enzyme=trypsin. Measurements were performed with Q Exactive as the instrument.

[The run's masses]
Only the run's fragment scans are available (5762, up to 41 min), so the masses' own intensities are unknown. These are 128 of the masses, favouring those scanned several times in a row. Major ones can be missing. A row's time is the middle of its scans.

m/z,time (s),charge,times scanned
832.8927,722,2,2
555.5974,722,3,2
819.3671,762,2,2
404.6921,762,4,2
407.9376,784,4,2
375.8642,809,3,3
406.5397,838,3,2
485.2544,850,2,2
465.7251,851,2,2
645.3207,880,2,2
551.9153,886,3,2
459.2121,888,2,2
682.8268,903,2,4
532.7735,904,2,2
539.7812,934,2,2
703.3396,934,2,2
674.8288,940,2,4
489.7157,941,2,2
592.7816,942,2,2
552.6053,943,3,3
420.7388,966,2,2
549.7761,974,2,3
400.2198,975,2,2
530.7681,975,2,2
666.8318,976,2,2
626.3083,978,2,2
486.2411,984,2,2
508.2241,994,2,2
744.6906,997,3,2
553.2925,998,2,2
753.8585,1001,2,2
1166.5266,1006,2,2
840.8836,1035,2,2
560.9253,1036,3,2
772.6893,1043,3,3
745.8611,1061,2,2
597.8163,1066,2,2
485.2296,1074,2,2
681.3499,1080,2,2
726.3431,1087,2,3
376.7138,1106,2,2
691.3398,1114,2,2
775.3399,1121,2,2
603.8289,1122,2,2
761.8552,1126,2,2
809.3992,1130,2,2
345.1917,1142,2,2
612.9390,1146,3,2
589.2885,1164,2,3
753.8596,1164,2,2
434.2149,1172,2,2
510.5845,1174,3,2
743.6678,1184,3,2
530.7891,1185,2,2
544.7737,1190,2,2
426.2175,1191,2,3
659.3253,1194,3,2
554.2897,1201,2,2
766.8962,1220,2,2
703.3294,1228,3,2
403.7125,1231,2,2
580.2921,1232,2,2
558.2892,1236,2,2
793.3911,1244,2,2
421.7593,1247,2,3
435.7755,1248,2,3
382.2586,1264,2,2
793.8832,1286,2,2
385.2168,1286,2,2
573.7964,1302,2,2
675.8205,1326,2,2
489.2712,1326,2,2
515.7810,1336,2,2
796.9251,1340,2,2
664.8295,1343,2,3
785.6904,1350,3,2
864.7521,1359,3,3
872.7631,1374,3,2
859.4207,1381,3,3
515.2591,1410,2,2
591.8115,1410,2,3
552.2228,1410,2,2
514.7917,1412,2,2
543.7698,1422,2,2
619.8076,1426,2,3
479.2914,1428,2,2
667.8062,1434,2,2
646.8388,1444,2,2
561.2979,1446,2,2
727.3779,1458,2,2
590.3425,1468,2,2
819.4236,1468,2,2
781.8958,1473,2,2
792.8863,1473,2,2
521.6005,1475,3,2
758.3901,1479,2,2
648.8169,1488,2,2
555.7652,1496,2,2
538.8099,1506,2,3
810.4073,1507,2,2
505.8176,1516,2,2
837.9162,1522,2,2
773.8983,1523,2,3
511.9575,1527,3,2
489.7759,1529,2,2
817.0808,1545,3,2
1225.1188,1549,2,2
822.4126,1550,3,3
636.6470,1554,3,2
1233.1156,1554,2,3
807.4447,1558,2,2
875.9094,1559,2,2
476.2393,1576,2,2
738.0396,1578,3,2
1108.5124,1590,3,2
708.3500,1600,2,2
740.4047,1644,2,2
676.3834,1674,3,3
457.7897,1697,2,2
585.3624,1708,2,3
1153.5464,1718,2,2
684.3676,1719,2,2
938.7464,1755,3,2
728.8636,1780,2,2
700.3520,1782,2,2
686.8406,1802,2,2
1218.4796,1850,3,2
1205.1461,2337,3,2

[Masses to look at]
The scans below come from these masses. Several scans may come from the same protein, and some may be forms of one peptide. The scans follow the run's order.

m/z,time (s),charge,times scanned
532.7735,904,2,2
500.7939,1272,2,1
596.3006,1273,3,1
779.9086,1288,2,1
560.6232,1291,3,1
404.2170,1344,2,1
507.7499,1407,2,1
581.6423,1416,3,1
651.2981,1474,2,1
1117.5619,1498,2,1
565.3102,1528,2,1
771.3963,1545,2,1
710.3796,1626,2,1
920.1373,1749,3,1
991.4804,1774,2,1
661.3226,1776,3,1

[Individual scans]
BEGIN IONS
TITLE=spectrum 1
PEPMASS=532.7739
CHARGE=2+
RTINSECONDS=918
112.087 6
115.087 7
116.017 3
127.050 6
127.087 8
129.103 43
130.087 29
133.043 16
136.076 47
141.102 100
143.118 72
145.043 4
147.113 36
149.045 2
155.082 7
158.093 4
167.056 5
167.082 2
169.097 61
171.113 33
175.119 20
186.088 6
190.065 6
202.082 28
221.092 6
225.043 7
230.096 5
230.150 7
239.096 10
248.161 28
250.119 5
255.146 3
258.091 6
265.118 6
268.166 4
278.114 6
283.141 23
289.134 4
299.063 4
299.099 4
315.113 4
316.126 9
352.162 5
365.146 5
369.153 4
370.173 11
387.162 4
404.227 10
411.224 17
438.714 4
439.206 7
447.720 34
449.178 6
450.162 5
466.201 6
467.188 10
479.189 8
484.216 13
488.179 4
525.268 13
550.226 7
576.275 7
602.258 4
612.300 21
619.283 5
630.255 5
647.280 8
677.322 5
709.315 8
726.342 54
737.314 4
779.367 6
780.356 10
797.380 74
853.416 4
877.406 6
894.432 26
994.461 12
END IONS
Putative IDs:
* VAPANSNYTK | 0.99
What each peak is: 141.10 (int(AP-CO)), 797.38 (y7+), 143.12 (a2+), 169.10 (int(AP)), 726.34 (y6+), 136.08 (Imm-Y), 129.10 (y1-H2O+), 147.11 (y1+), 447.72 (y8++), 171.11 (b2+), 130.09 (y1-NH3+), 202.08 (int(NS)), 248.16 (y2+), 894.43 (y8+), 283.14 (int(PAN)), 612.30 (y5+), 411.22 (y3+), 484.22 (int(PANSN)), 525.27 (y4+), 370.17 (int(PANS)), 780.36 (y7-NH3+), 316.13 (int(NSN)), 709.32 (y6-NH3+), 479.19 (int(NSNY)), 647.28 (int(PANSNY)), 230.15 (y2-H2O+), 439.21 (y8-NH3++), 779.37 (y7-H2O+), 186.09 (int(AN)), 265.12 (int(YT)), 877.41 (y8-NH3+), 278.11 (int(NY)), 250.12 (int(NY-CO)), 365.15 (int(SNY)), 158.09 (int(AN-CO)), 387.16 (int(ANSN)), 438.71 (y8-H2O++), 268.17 (b3+)

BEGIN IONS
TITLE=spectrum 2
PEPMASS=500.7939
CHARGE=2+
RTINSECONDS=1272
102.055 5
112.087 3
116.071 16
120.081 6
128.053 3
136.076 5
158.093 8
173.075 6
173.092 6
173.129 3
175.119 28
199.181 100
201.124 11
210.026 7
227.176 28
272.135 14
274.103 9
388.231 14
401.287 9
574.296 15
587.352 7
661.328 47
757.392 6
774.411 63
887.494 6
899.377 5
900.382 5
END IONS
Putative IDs:
* LILSGEVNR | 0.98
What each peak is: 199.18 (a2+), 774.41 (y7+), 661.33 (y6+), 227.18 (b2+), 175.12 (y1+), 574.30 (y5+), 388.23 (y3+), 272.14 (y2-NH3+), 201.12 (int(LS)), 274.10 (int(SGE)), 158.09 (y1-NH3+), 887.49 (y8+), 757.39 (y7-NH3+), 102.06 (Imm-E), 173.13 (int(LS-CO)), 112.09 (Imm-R-NH3)

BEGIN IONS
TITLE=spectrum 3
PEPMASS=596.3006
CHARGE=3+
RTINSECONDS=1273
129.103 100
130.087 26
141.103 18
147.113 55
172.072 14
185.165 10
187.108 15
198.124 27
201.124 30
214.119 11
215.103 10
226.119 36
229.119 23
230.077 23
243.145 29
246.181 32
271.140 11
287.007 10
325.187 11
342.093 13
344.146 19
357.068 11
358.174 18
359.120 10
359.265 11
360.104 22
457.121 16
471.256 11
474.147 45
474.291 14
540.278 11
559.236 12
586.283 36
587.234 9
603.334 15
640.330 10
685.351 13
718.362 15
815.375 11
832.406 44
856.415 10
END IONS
Putative IDs:
* [Carbamidomethyl]-GKDLDVNGVNDEDLVK | 0.75
What each peak is: 129.10 (y1-H2O+), 147.11 (y1+), 474.15 (int(NDED)), 832.41 (y7+), 586.28 (b5+), 226.12 (b2-NH3+), 246.18 (y2+), 201.12 (int(DL-CO)), 243.15 (b2+), 130.09 (y1-NH3+), 230.08 (int(ND)), 229.12 (int(DL)), 360.10 (int(DED)), 344.15 (int(DLD)), 358.17 (b3+), 718.36 (y6+), 603.33 (y5+), 187.11 (int(DV-CO)), 172.07 (int(NG)), 474.29 (y4+), 342.09 (int(DED-H2O)), 685.35 (b6+), 214.12 (int(VN)), 471.26 (b4+), 271.14 (int(VNG)), 359.27 (y3+), 815.38 (y7-NH3+), 856.42 (b8+), 215.10 (int(DV)), 359.12 (int(NDE))

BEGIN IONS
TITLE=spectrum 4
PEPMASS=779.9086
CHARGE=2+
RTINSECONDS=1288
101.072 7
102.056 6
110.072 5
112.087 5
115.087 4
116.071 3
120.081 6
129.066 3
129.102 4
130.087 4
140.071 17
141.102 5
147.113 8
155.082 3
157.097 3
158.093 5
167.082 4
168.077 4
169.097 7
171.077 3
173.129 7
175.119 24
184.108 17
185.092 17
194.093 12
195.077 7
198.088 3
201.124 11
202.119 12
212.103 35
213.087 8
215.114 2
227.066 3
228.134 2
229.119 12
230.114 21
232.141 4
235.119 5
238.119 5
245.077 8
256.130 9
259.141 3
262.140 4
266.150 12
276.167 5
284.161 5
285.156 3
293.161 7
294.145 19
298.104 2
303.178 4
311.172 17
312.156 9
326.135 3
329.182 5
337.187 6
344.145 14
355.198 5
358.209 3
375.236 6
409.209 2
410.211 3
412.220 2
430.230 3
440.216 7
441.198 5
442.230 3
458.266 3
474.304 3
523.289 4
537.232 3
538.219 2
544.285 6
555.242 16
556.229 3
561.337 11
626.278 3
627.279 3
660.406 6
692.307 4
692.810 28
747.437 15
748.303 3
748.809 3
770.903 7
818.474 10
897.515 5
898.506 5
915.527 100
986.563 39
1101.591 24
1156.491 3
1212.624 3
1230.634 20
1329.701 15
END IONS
Putative IDs:
* QTVEDAPASVSVVTR | 0.99
What each peak is: 915.53 (y9+), 986.56 (y10+), 212.10 (b2-H2O+), 1101.59 (y11+), 175.12 (y1+), 230.11 (b2+), 1230.63 (y12+), 311.17 (b3-H2O+), 555.24 (b5-H2O+), 747.44 (y7+), 1329.70 (y13+), 344.15 (int(VED)), 202.12 (a2+), 229.12 (int(VE)), 201.12 (int(TV)), 561.34 (y5+), 818.47 (y8+), 256.13 (int(PAS)), 312.16 (b3-NH3+), 245.08 (int(ED)), 213.09 (b2-NH3+), 101.07 (a1+), 440.22 (b4-H2O+), 169.10 (int(AP)), 770.90 (precursor-H2O++), 173.13 (int(TV-CO)), 102.06 (Imm-E), 375.24 (y3+), 660.41 (y6+), 112.09 (Imm-R-NH3), 329.18 (b3+), 158.09 (y1-NH3+), 238.12 (int(PAS-H2O)), 141.10 (int(AP-CO)), 355.20 (int(PASV)), 441.20 (b4-NH3+), 898.51 (y9-NH3+), 276.17 (y2+), 897.52 (y9-H2O+), 626.28 (b6-H2O+), 259.14 (y2-NH3+), 442.23 (int(PASVS)), 227.07 (int(ED-H2O)), 556.23 (b5-NH3+), 1212.62 (y12-H2O+), 474.30 (y4+), 458.27 (y9++), 326.14 (int(VED-H2O)), 358.21 (y3-NH3+)

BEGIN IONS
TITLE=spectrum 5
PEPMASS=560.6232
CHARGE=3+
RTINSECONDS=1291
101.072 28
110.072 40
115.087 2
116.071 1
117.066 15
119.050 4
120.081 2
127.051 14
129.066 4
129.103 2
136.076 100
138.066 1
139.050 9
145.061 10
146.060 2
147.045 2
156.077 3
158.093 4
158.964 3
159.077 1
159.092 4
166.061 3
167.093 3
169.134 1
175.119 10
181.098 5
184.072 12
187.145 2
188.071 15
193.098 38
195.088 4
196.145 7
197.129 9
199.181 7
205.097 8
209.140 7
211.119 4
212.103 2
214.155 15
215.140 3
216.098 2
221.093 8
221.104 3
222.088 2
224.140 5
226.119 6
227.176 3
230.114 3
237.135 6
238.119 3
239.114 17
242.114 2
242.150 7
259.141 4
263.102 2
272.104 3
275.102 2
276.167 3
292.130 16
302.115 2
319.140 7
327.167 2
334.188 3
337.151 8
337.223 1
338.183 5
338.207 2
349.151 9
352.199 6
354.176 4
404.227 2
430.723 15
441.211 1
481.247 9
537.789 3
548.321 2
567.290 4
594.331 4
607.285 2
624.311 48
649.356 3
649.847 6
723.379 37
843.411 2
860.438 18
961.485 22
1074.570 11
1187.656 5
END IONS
Putative IDs:
* GSGYQIITHVGYQTR | 0.99
What each peak is: 136.08 (Imm-Y), 624.31 (y5+), 110.07 (Imm-H), 193.10 (int(GY-CO)), 723.38 (y6+), 101.07 (Imm-Q), 961.49 (y8+), 860.44 (y7+), 239.11 (int(TH)), 292.13 (int(YQ)), 117.07 (a2+), 214.16 (int(QI-CO)), 430.72 (y7++), 127.05 (b2-H2O+), 184.07 (b3-H2O+), 1074.57 (y9+), 145.06 (b2+), 175.12 (y1+), 349.15 (int(GYQ)), 197.13 (int(IT-H2O)), 481.25 (y8++), 221.09 (int(GY)), 199.18 (int(II-CO)), 242.15 (int(QI)), 209.14 (int(HV-CO)), 237.14 (int(HV)), 352.20 (int(ITH)), 649.85 (y11-NH3++), 338.18 (int(THV)), 1187.66 (y10+), 211.12 (int(TH-CO)), 567.29 (y4+), 594.33 (y10++), 259.14 (y2-NH3+), 158.09 (y1-NH3+), 649.36 (y11-H2O++), 230.11 (int(QT)), 276.17 (y2+), 334.19 (int(ITH-H2O)), 227.18 (int(II)), 215.14 (int(IT)), 537.79 (y9++), 221.10 (int(TH-H2O)), 404.23 (y3+), 187.15 (int(IT-CO)), 212.10 (int(QT-H2O)), 607.29 (y5-NH3+), 843.41 (y7-NH3+)

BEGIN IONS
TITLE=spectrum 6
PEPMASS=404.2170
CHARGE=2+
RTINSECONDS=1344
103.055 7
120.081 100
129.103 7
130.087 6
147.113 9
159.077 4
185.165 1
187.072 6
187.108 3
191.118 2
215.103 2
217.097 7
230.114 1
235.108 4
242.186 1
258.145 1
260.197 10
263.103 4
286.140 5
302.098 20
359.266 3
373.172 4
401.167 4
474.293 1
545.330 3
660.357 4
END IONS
Putative IDs:
* FDADVLK | 0.99
What each peak is: 120.08 (Imm-F), 302.10 (int(DAD)), 260.20 (y2+), 147.11 (y1+), 129.10 (y1-H2O+), 187.07 (int(DA)), 130.09 (y1-NH3+), 286.14 (int(ADV)), 401.17 (int(DADV)), 235.11 (a2+), 263.10 (b2+), 159.08 (int(DA-CO)), 660.36 (y6+), 545.33 (y5+), 359.27 (y3+), 187.11 (int(DV-CO)), 215.10 (int(DV)), 474.29 (y4+), 242.19 (y2-H2O+)

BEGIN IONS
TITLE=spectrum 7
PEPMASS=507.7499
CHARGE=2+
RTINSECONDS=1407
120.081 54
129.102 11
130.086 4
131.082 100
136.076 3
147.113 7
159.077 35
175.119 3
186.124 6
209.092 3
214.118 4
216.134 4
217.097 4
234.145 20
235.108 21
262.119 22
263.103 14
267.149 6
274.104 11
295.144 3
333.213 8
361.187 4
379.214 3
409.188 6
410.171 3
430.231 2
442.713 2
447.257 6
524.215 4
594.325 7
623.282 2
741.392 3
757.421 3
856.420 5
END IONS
Putative IDs:
* SADFFNVSK | 0.99
What each peak is: 131.08 (a2+), 120.08 (Imm-F), 159.08 (b2+), 262.12 (int(FN)), 235.11 (int(DF-CO)), 234.15 (y2+), 263.10 (int(DF)), 129.10 (y1-H2O+), 274.10 (b3+), 333.21 (y3+), 594.33 (y5+), 147.11 (y1+), 409.19 (int(FFN)), 186.12 (int(NV-CO)), 267.15 (int(FF-CO)), 447.26 (y4+), 856.42 (y7+), 214.12 (int(NV)), 130.09 (y1-NH3+), 524.22 (int(DFFN)), 361.19 (int(FNV)), 216.13 (y2-H2O+), 410.17 (int(DFF)), 295.14 (int(FF)), 741.39 (y6+), 430.23 (y4-NH3+)

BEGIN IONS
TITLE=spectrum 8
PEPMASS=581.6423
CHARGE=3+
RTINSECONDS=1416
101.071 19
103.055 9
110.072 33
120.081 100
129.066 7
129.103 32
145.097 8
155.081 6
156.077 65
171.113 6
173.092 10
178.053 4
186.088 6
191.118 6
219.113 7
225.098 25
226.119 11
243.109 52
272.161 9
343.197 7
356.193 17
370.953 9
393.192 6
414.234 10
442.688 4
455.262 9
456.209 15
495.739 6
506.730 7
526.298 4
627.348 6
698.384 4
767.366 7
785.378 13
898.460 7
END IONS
Putative IDs:
* NSKPTEQLFATAVISH | 0.99
What each peak is: 120.08 (Imm-F), 156.08 (y1+), 243.11 (y2+), 110.07 (Imm-H), 225.10 (y2-H2O+), 101.07 (Imm-Q), 356.19 (y3+), 456.21 (int(PTEQ)), 785.38 (b7+), 173.09 (int(AT)), 414.23 (int(SKPT)), 272.16 (int(TAV)), 455.26 (y4+), 145.10 (int(AT-CO)), 219.11 (int(FA)), 898.46 (b8+), 343.20 (int(ATAV)), 767.37 (b7-H2O+), 155.08 (int(AT-H2O)), 171.11 (int(AV)), 393.19 (b7++), 191.12 (int(FA-CO)), 627.35 (y6+), 698.38 (y7+), 526.30 (y5+)

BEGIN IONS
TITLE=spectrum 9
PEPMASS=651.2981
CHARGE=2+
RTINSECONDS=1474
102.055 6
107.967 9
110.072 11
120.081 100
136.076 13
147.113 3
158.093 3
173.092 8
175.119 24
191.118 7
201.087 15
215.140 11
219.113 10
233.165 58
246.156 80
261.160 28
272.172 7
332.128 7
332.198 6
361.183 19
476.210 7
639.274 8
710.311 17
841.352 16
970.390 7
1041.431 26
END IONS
Putative IDs:
* LFAEMAYDDAR | 0.99
What each peak is: 120.08 (Imm-F), 246.16 (y2+), 233.17 (a2+), 261.16 (b2+), 1041.43 (y9+), 175.12 (y1+), 361.18 (y3+), 710.31 (y6+), 841.35 (y7+), 201.09 (int(AE)), 136.08 (Imm-Y), 219.11 (int(FA)), 173.09 (int(AE-CO)), 639.27 (y5+), 476.21 (y4+), 191.12 (int(FA-CO)), 332.13 (int(AEM)), 970.39 (y8+), 102.06 (Imm-E), 332.20 (b3+), 158.09 (y1-NH3+)

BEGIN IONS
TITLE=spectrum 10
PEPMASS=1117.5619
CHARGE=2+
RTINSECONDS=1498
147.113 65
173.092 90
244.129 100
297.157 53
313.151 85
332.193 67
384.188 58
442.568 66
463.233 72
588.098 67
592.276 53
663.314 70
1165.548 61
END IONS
Putative IDs:
* TAAASAGGVAAQLSSSQLAEMGQK | 0.90
What each peak is: 244.13 (b3+), 173.09 (b2+), 463.23 (y4+), 663.31 (y6+), 332.19 (y3+), 147.11 (y1+), 1165.55 (y11+), 384.19 (b5-H2O+), 297.16 (b4-H2O+), 592.28 (y5+)

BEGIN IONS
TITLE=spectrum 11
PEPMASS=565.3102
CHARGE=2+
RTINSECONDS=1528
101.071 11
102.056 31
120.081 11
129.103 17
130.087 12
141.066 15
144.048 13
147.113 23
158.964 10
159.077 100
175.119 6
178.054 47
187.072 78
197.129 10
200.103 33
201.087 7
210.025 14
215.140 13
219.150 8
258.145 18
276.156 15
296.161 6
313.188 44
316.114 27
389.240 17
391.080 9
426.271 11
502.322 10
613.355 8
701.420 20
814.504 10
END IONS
Putative IDs:
* DAELAQIIEK | 0.99
What each peak is: 159.08 (a2+), 187.07 (b2+), 313.19 (int(LAQ)), 200.10 (int(AQ)), 102.06 (Imm-E), 316.11 (b3+), 147.11 (y1+), 701.42 (y6+), 258.15 (y2-H2O+), 129.10 (y1-H2O+), 389.24 (y3+), 276.16 (y2+), 130.09 (y1-NH3+), 101.07 (Imm-Q), 426.27 (int(LAQI)), 502.32 (y4+), 814.50 (y7+), 613.36 (y5-NH3+), 201.09 (int(AE))

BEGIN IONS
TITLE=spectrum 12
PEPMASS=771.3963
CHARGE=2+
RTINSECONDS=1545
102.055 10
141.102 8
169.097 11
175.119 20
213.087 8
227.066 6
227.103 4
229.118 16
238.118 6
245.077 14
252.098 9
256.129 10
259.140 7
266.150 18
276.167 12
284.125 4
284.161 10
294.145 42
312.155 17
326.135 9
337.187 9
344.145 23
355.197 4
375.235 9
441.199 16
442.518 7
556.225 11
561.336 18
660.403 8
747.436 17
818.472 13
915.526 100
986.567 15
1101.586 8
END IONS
Compared with scan 4, the neutral mass is about 17.02 Da lighter. Recurring here: scan 4's y3+, y5+, y6+, y7+, y8+, y9+, y10+ and y11+. Shifted by that mass: scan 4's b2+ to 213.09, b3+ to 312.16.
Putative IDs:
* [Gln->pyro-Glu]-QTVEDAPASVSVVTR | 0.99
What each peak is: 915.53 (y9+), 294.15 (b3-H2O+), 344.15 (int(VED)), 175.12 (y1+), 561.34 (y5+), 312.16 (b3+), 747.44 (y7+), 229.12 (int(VE)), 441.20 (b4+), 986.57 (y10+), 245.08 (int(ED)), 818.47 (y8+), 276.17 (y2+), 556.23 (b5+), 169.10 (int(AP)), 284.16 (a3+), 102.06 (Imm-E), 256.13 (int(PAS)), 326.14 (int(VED-H2O)), 375.24 (y3+), 213.09 (b2+), 141.10 (int(AP-CO)), 1101.59 (y11+), 660.40 (y6+), 259.14 (y2-NH3+), 227.07 (int(ED-H2O)), 238.12 (int(PAS-H2O)), 355.20 (int(PASV)), 284.13 (int(DAP))

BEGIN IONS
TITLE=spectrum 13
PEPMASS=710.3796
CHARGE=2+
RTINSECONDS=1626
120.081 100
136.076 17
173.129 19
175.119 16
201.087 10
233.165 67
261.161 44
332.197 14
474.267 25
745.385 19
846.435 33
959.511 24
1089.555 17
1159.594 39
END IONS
Putative IDs:
* FLAELTAAEGLER | 0.99
What each peak is: 120.08 (Imm-F), 233.17 (a2+), 261.16 (b2+), 1159.59 (y11+), 846.44 (y8+), 474.27 (y4+), 959.51 (y9+), 745.39 (y7+), 175.12 (y1+), 332.20 (b3+), 201.09 (int(AE))

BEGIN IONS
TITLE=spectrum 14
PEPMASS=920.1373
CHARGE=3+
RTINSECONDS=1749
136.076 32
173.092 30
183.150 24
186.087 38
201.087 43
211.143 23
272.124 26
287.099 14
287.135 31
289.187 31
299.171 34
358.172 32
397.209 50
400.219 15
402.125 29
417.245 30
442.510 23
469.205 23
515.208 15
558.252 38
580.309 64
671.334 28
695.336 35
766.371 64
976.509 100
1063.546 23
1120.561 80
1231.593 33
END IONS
Putative IDs:
* AEATNAILVDNGDLIQGSPLADYQAAK | 0.90
What each peak is: 976.51 (y9+), 1120.56 (y11+), 766.37 (y7+), 580.31 (y5+), 397.21 (int(PLAD)), 201.09 (b2+), 186.09 (int(NA)), 558.25 (b6+), 695.34 (y6+), 299.17 (int(NAI)), 1231.59 (y12-NH3+), 136.08 (Imm-Y), 358.17 (int(ATNA)), 289.19 (y3+), 287.14 (int(ATN)), 173.09 (a2+), 417.25 (y4+), 402.13 (int(DNGD)), 671.33 (b7+), 272.12 (b3+), 183.15 (int(PL-CO)), 469.21 (b5-H2O+), 1063.55 (y10+), 211.14 (int(PL)), 400.22 (y4-NH3+), 287.10 (int(DNG))

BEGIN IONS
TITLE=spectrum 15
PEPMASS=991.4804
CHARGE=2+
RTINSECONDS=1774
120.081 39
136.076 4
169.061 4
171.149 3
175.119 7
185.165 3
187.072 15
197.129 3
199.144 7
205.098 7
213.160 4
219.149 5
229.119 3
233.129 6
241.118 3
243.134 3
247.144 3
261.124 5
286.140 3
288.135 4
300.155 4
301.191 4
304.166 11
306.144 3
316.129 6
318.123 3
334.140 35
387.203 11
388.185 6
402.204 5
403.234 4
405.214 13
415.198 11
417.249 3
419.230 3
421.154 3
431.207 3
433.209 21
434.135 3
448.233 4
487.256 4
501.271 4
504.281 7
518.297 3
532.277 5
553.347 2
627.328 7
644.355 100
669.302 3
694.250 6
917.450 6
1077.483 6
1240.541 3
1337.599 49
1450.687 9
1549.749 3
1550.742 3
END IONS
Putative IDs:
* EGFVVLPYC[Carbamidomethyl]SADPVLC[Carbamidomethyl]R | 0.99
What each peak is: 644.36 (y5+), 1337.60 (y11+), 120.08 (Imm-F), 334.14 (b3+), 433.21 (b4+), 187.07 (b2+), 405.21 (a4+), 304.17 (int(GFV)), 415.20 (b4-H2O+), 1450.69 (y12+), 199.14 (int(VV)), 175.12 (y1+), 504.28 (a5+), 627.33 (y5-NH3+), 205.10 (int(GF)), 233.13 (int(PY-CO)), 316.13 (b3-H2O+), 1077.48 (y9+), 694.25 (int(PYC[Carbamidomethyl]SAD)), 917.45 (y8+), 261.12 (int(PY)), 219.15 (int(FV-CO)), 532.28 (b5+), 169.06 (b2-H2O+), 403.23 (int(GFVV)), 136.08 (Imm-Y), 448.23 (y3+), 213.16 (int(VL)), 171.15 (int(VV-CO)), 434.14 (int(C[Carbamidomethyl]SAD)), 1240.54 (y10+), 185.17 (int(VL-CO)), 247.14 (int(FV)), 421.15 (int(PYC[Carbamidomethyl])), 197.13 (int(PV)), 306.14 (a3+), 1550.74 (y13+ isotope), 669.30 (y11++), 431.21 (y3-NH3+), 318.12 (y2-NH3+), 1549.75 (y13+)

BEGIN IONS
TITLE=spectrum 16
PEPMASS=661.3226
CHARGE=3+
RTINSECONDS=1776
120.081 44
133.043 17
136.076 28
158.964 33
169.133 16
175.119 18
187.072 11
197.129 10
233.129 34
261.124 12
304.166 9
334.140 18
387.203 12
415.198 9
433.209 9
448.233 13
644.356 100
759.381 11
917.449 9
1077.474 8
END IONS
Same neutral mass as scan 15, at another charge and at about the same time. Shared peaks include that scan's b2+, b3+, b4+, y1+, y3+, y5+, y8+ and y9+.
Putative IDs:
* EGFVVLPYC[Carbamidomethyl]SADPVLC[Carbamidomethyl]R | 0.99
What each peak is: 644.36 (y5+), 120.08 (Imm-F), 233.13 (int(PY-CO)), 136.08 (Imm-Y), 175.12 (y1+), 334.14 (b3+), 133.04 (Imm-C(cam)), 169.13 (int(PV-CO)), 448.23 (y3+), 261.12 (int(PY)), 187.07 (b2+), 759.38 (y6+), 197.13 (int(PV)), 304.17 (int(GFV)), 415.20 (b4-H2O+), 433.21 (b4+), 917.45 (y8+), 1077.47 (y9+)

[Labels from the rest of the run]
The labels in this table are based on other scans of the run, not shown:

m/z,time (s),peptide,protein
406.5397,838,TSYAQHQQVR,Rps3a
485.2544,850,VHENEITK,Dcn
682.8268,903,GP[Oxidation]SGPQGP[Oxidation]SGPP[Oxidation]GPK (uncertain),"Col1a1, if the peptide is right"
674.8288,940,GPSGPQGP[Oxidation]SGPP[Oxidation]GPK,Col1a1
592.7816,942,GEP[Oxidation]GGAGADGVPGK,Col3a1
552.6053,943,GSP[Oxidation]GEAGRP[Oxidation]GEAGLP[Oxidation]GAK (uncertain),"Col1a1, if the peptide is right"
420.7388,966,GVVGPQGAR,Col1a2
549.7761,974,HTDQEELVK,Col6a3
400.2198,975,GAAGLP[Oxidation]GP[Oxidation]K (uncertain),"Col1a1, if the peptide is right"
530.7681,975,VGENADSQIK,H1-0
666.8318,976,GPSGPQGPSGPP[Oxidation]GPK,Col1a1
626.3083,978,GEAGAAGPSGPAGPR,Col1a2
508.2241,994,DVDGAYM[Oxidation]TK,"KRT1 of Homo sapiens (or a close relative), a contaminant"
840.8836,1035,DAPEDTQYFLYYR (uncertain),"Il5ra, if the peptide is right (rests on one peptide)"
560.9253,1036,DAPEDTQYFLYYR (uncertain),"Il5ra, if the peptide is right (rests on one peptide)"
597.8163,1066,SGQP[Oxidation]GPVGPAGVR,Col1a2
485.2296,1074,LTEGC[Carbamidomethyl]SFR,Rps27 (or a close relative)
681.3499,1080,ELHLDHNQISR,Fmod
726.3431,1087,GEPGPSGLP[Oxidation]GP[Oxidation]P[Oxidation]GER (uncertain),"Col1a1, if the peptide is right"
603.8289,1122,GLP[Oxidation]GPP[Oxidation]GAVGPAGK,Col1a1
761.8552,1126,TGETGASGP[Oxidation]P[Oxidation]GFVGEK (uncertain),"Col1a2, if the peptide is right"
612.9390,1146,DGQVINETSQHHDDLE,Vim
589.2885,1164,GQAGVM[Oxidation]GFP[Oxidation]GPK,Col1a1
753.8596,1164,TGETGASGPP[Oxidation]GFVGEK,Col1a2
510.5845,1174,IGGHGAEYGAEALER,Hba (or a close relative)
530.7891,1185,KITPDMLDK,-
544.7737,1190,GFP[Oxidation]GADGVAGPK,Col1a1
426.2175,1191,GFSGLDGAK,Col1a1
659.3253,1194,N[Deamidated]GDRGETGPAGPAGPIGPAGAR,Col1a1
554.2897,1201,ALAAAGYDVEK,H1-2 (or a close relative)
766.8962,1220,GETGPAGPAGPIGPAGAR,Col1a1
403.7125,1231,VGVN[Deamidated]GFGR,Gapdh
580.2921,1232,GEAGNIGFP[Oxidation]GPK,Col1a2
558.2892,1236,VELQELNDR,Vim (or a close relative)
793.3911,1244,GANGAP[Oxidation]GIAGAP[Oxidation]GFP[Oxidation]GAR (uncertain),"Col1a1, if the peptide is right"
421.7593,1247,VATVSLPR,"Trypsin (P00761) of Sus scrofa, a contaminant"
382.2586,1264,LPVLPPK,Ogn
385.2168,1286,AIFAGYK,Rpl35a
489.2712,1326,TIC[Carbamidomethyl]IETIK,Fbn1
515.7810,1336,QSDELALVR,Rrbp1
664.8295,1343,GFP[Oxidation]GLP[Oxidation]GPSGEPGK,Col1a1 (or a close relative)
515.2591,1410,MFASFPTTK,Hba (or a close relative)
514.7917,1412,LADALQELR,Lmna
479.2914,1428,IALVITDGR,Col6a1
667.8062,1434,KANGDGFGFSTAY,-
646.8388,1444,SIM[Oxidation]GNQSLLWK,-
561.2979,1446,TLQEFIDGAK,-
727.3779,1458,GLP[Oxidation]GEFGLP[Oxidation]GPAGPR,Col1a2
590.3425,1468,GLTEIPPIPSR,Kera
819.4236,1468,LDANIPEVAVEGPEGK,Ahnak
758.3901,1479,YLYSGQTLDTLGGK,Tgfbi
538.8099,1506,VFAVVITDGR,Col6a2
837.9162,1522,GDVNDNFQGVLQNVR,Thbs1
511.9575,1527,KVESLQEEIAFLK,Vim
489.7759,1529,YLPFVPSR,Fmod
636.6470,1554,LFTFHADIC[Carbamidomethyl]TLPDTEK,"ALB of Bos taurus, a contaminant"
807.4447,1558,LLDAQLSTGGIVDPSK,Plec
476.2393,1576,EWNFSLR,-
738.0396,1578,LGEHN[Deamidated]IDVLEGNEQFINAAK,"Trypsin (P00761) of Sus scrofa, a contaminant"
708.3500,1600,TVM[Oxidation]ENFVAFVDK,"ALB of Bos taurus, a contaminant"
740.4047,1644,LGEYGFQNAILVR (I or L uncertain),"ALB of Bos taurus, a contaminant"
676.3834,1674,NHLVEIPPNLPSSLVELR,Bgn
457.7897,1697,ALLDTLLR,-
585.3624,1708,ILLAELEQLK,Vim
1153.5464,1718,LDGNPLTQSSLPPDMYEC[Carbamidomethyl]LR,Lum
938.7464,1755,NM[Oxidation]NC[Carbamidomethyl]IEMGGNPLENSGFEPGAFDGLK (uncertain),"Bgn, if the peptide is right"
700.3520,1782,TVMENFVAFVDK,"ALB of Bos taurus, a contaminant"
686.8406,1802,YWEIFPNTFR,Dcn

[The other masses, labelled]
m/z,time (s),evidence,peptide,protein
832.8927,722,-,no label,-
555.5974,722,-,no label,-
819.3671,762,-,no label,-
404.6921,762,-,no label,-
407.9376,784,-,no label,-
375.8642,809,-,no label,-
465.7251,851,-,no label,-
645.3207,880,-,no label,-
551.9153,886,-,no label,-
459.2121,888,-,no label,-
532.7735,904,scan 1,VAPANSNYTK,-
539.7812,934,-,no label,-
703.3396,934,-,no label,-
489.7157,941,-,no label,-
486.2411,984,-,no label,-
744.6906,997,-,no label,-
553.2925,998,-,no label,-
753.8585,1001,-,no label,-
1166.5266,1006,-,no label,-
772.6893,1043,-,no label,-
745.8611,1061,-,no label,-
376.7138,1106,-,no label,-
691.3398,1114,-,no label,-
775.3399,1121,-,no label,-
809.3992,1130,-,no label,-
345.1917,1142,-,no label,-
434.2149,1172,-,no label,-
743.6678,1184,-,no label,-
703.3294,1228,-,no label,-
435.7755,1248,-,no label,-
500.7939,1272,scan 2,LILSGEVNR,-
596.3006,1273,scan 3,[Carbamidomethyl]-GKDLDVNGVNDEDLVK (uncertain),-
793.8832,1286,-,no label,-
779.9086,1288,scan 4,QTVEDAPASVSVVTR,-
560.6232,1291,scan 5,GSGYQIITHVGYQTR,-
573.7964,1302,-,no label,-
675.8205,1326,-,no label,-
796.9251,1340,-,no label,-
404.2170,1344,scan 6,FDADVLK,-
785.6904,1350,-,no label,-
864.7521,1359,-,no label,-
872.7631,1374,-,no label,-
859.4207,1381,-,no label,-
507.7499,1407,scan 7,SADFFNVSK,-
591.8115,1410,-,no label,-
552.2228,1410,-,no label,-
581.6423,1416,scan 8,NSKPTEQLFATAVISH,-
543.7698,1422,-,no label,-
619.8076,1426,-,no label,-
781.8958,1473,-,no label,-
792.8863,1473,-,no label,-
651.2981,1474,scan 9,LFAEMAYDDAR,-
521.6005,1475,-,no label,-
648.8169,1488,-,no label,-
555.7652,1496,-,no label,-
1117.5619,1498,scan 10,TAAASAGGVAAQLSSSQLAEMGQK,-
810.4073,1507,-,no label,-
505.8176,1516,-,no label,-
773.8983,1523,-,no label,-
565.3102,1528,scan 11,DAELAQIIEK,-
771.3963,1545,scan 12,[Gln->pyro-Glu]-QTVEDAPASVSVVTR,-
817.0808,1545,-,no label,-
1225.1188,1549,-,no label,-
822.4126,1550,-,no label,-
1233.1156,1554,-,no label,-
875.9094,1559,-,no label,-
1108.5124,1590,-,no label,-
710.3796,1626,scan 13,FLAELTAAEGLER,-
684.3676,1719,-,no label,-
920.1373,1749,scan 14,AEATNAILVDNGDLIQGSPLADYQAAK,-
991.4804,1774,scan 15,EGFVVLPYC[Carbamidomethyl]SADPVLC[Carbamidomethyl]R,-
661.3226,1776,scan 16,EGFVVLPYC[Carbamidomethyl]SADPVLC[Carbamidomethyl]R,-
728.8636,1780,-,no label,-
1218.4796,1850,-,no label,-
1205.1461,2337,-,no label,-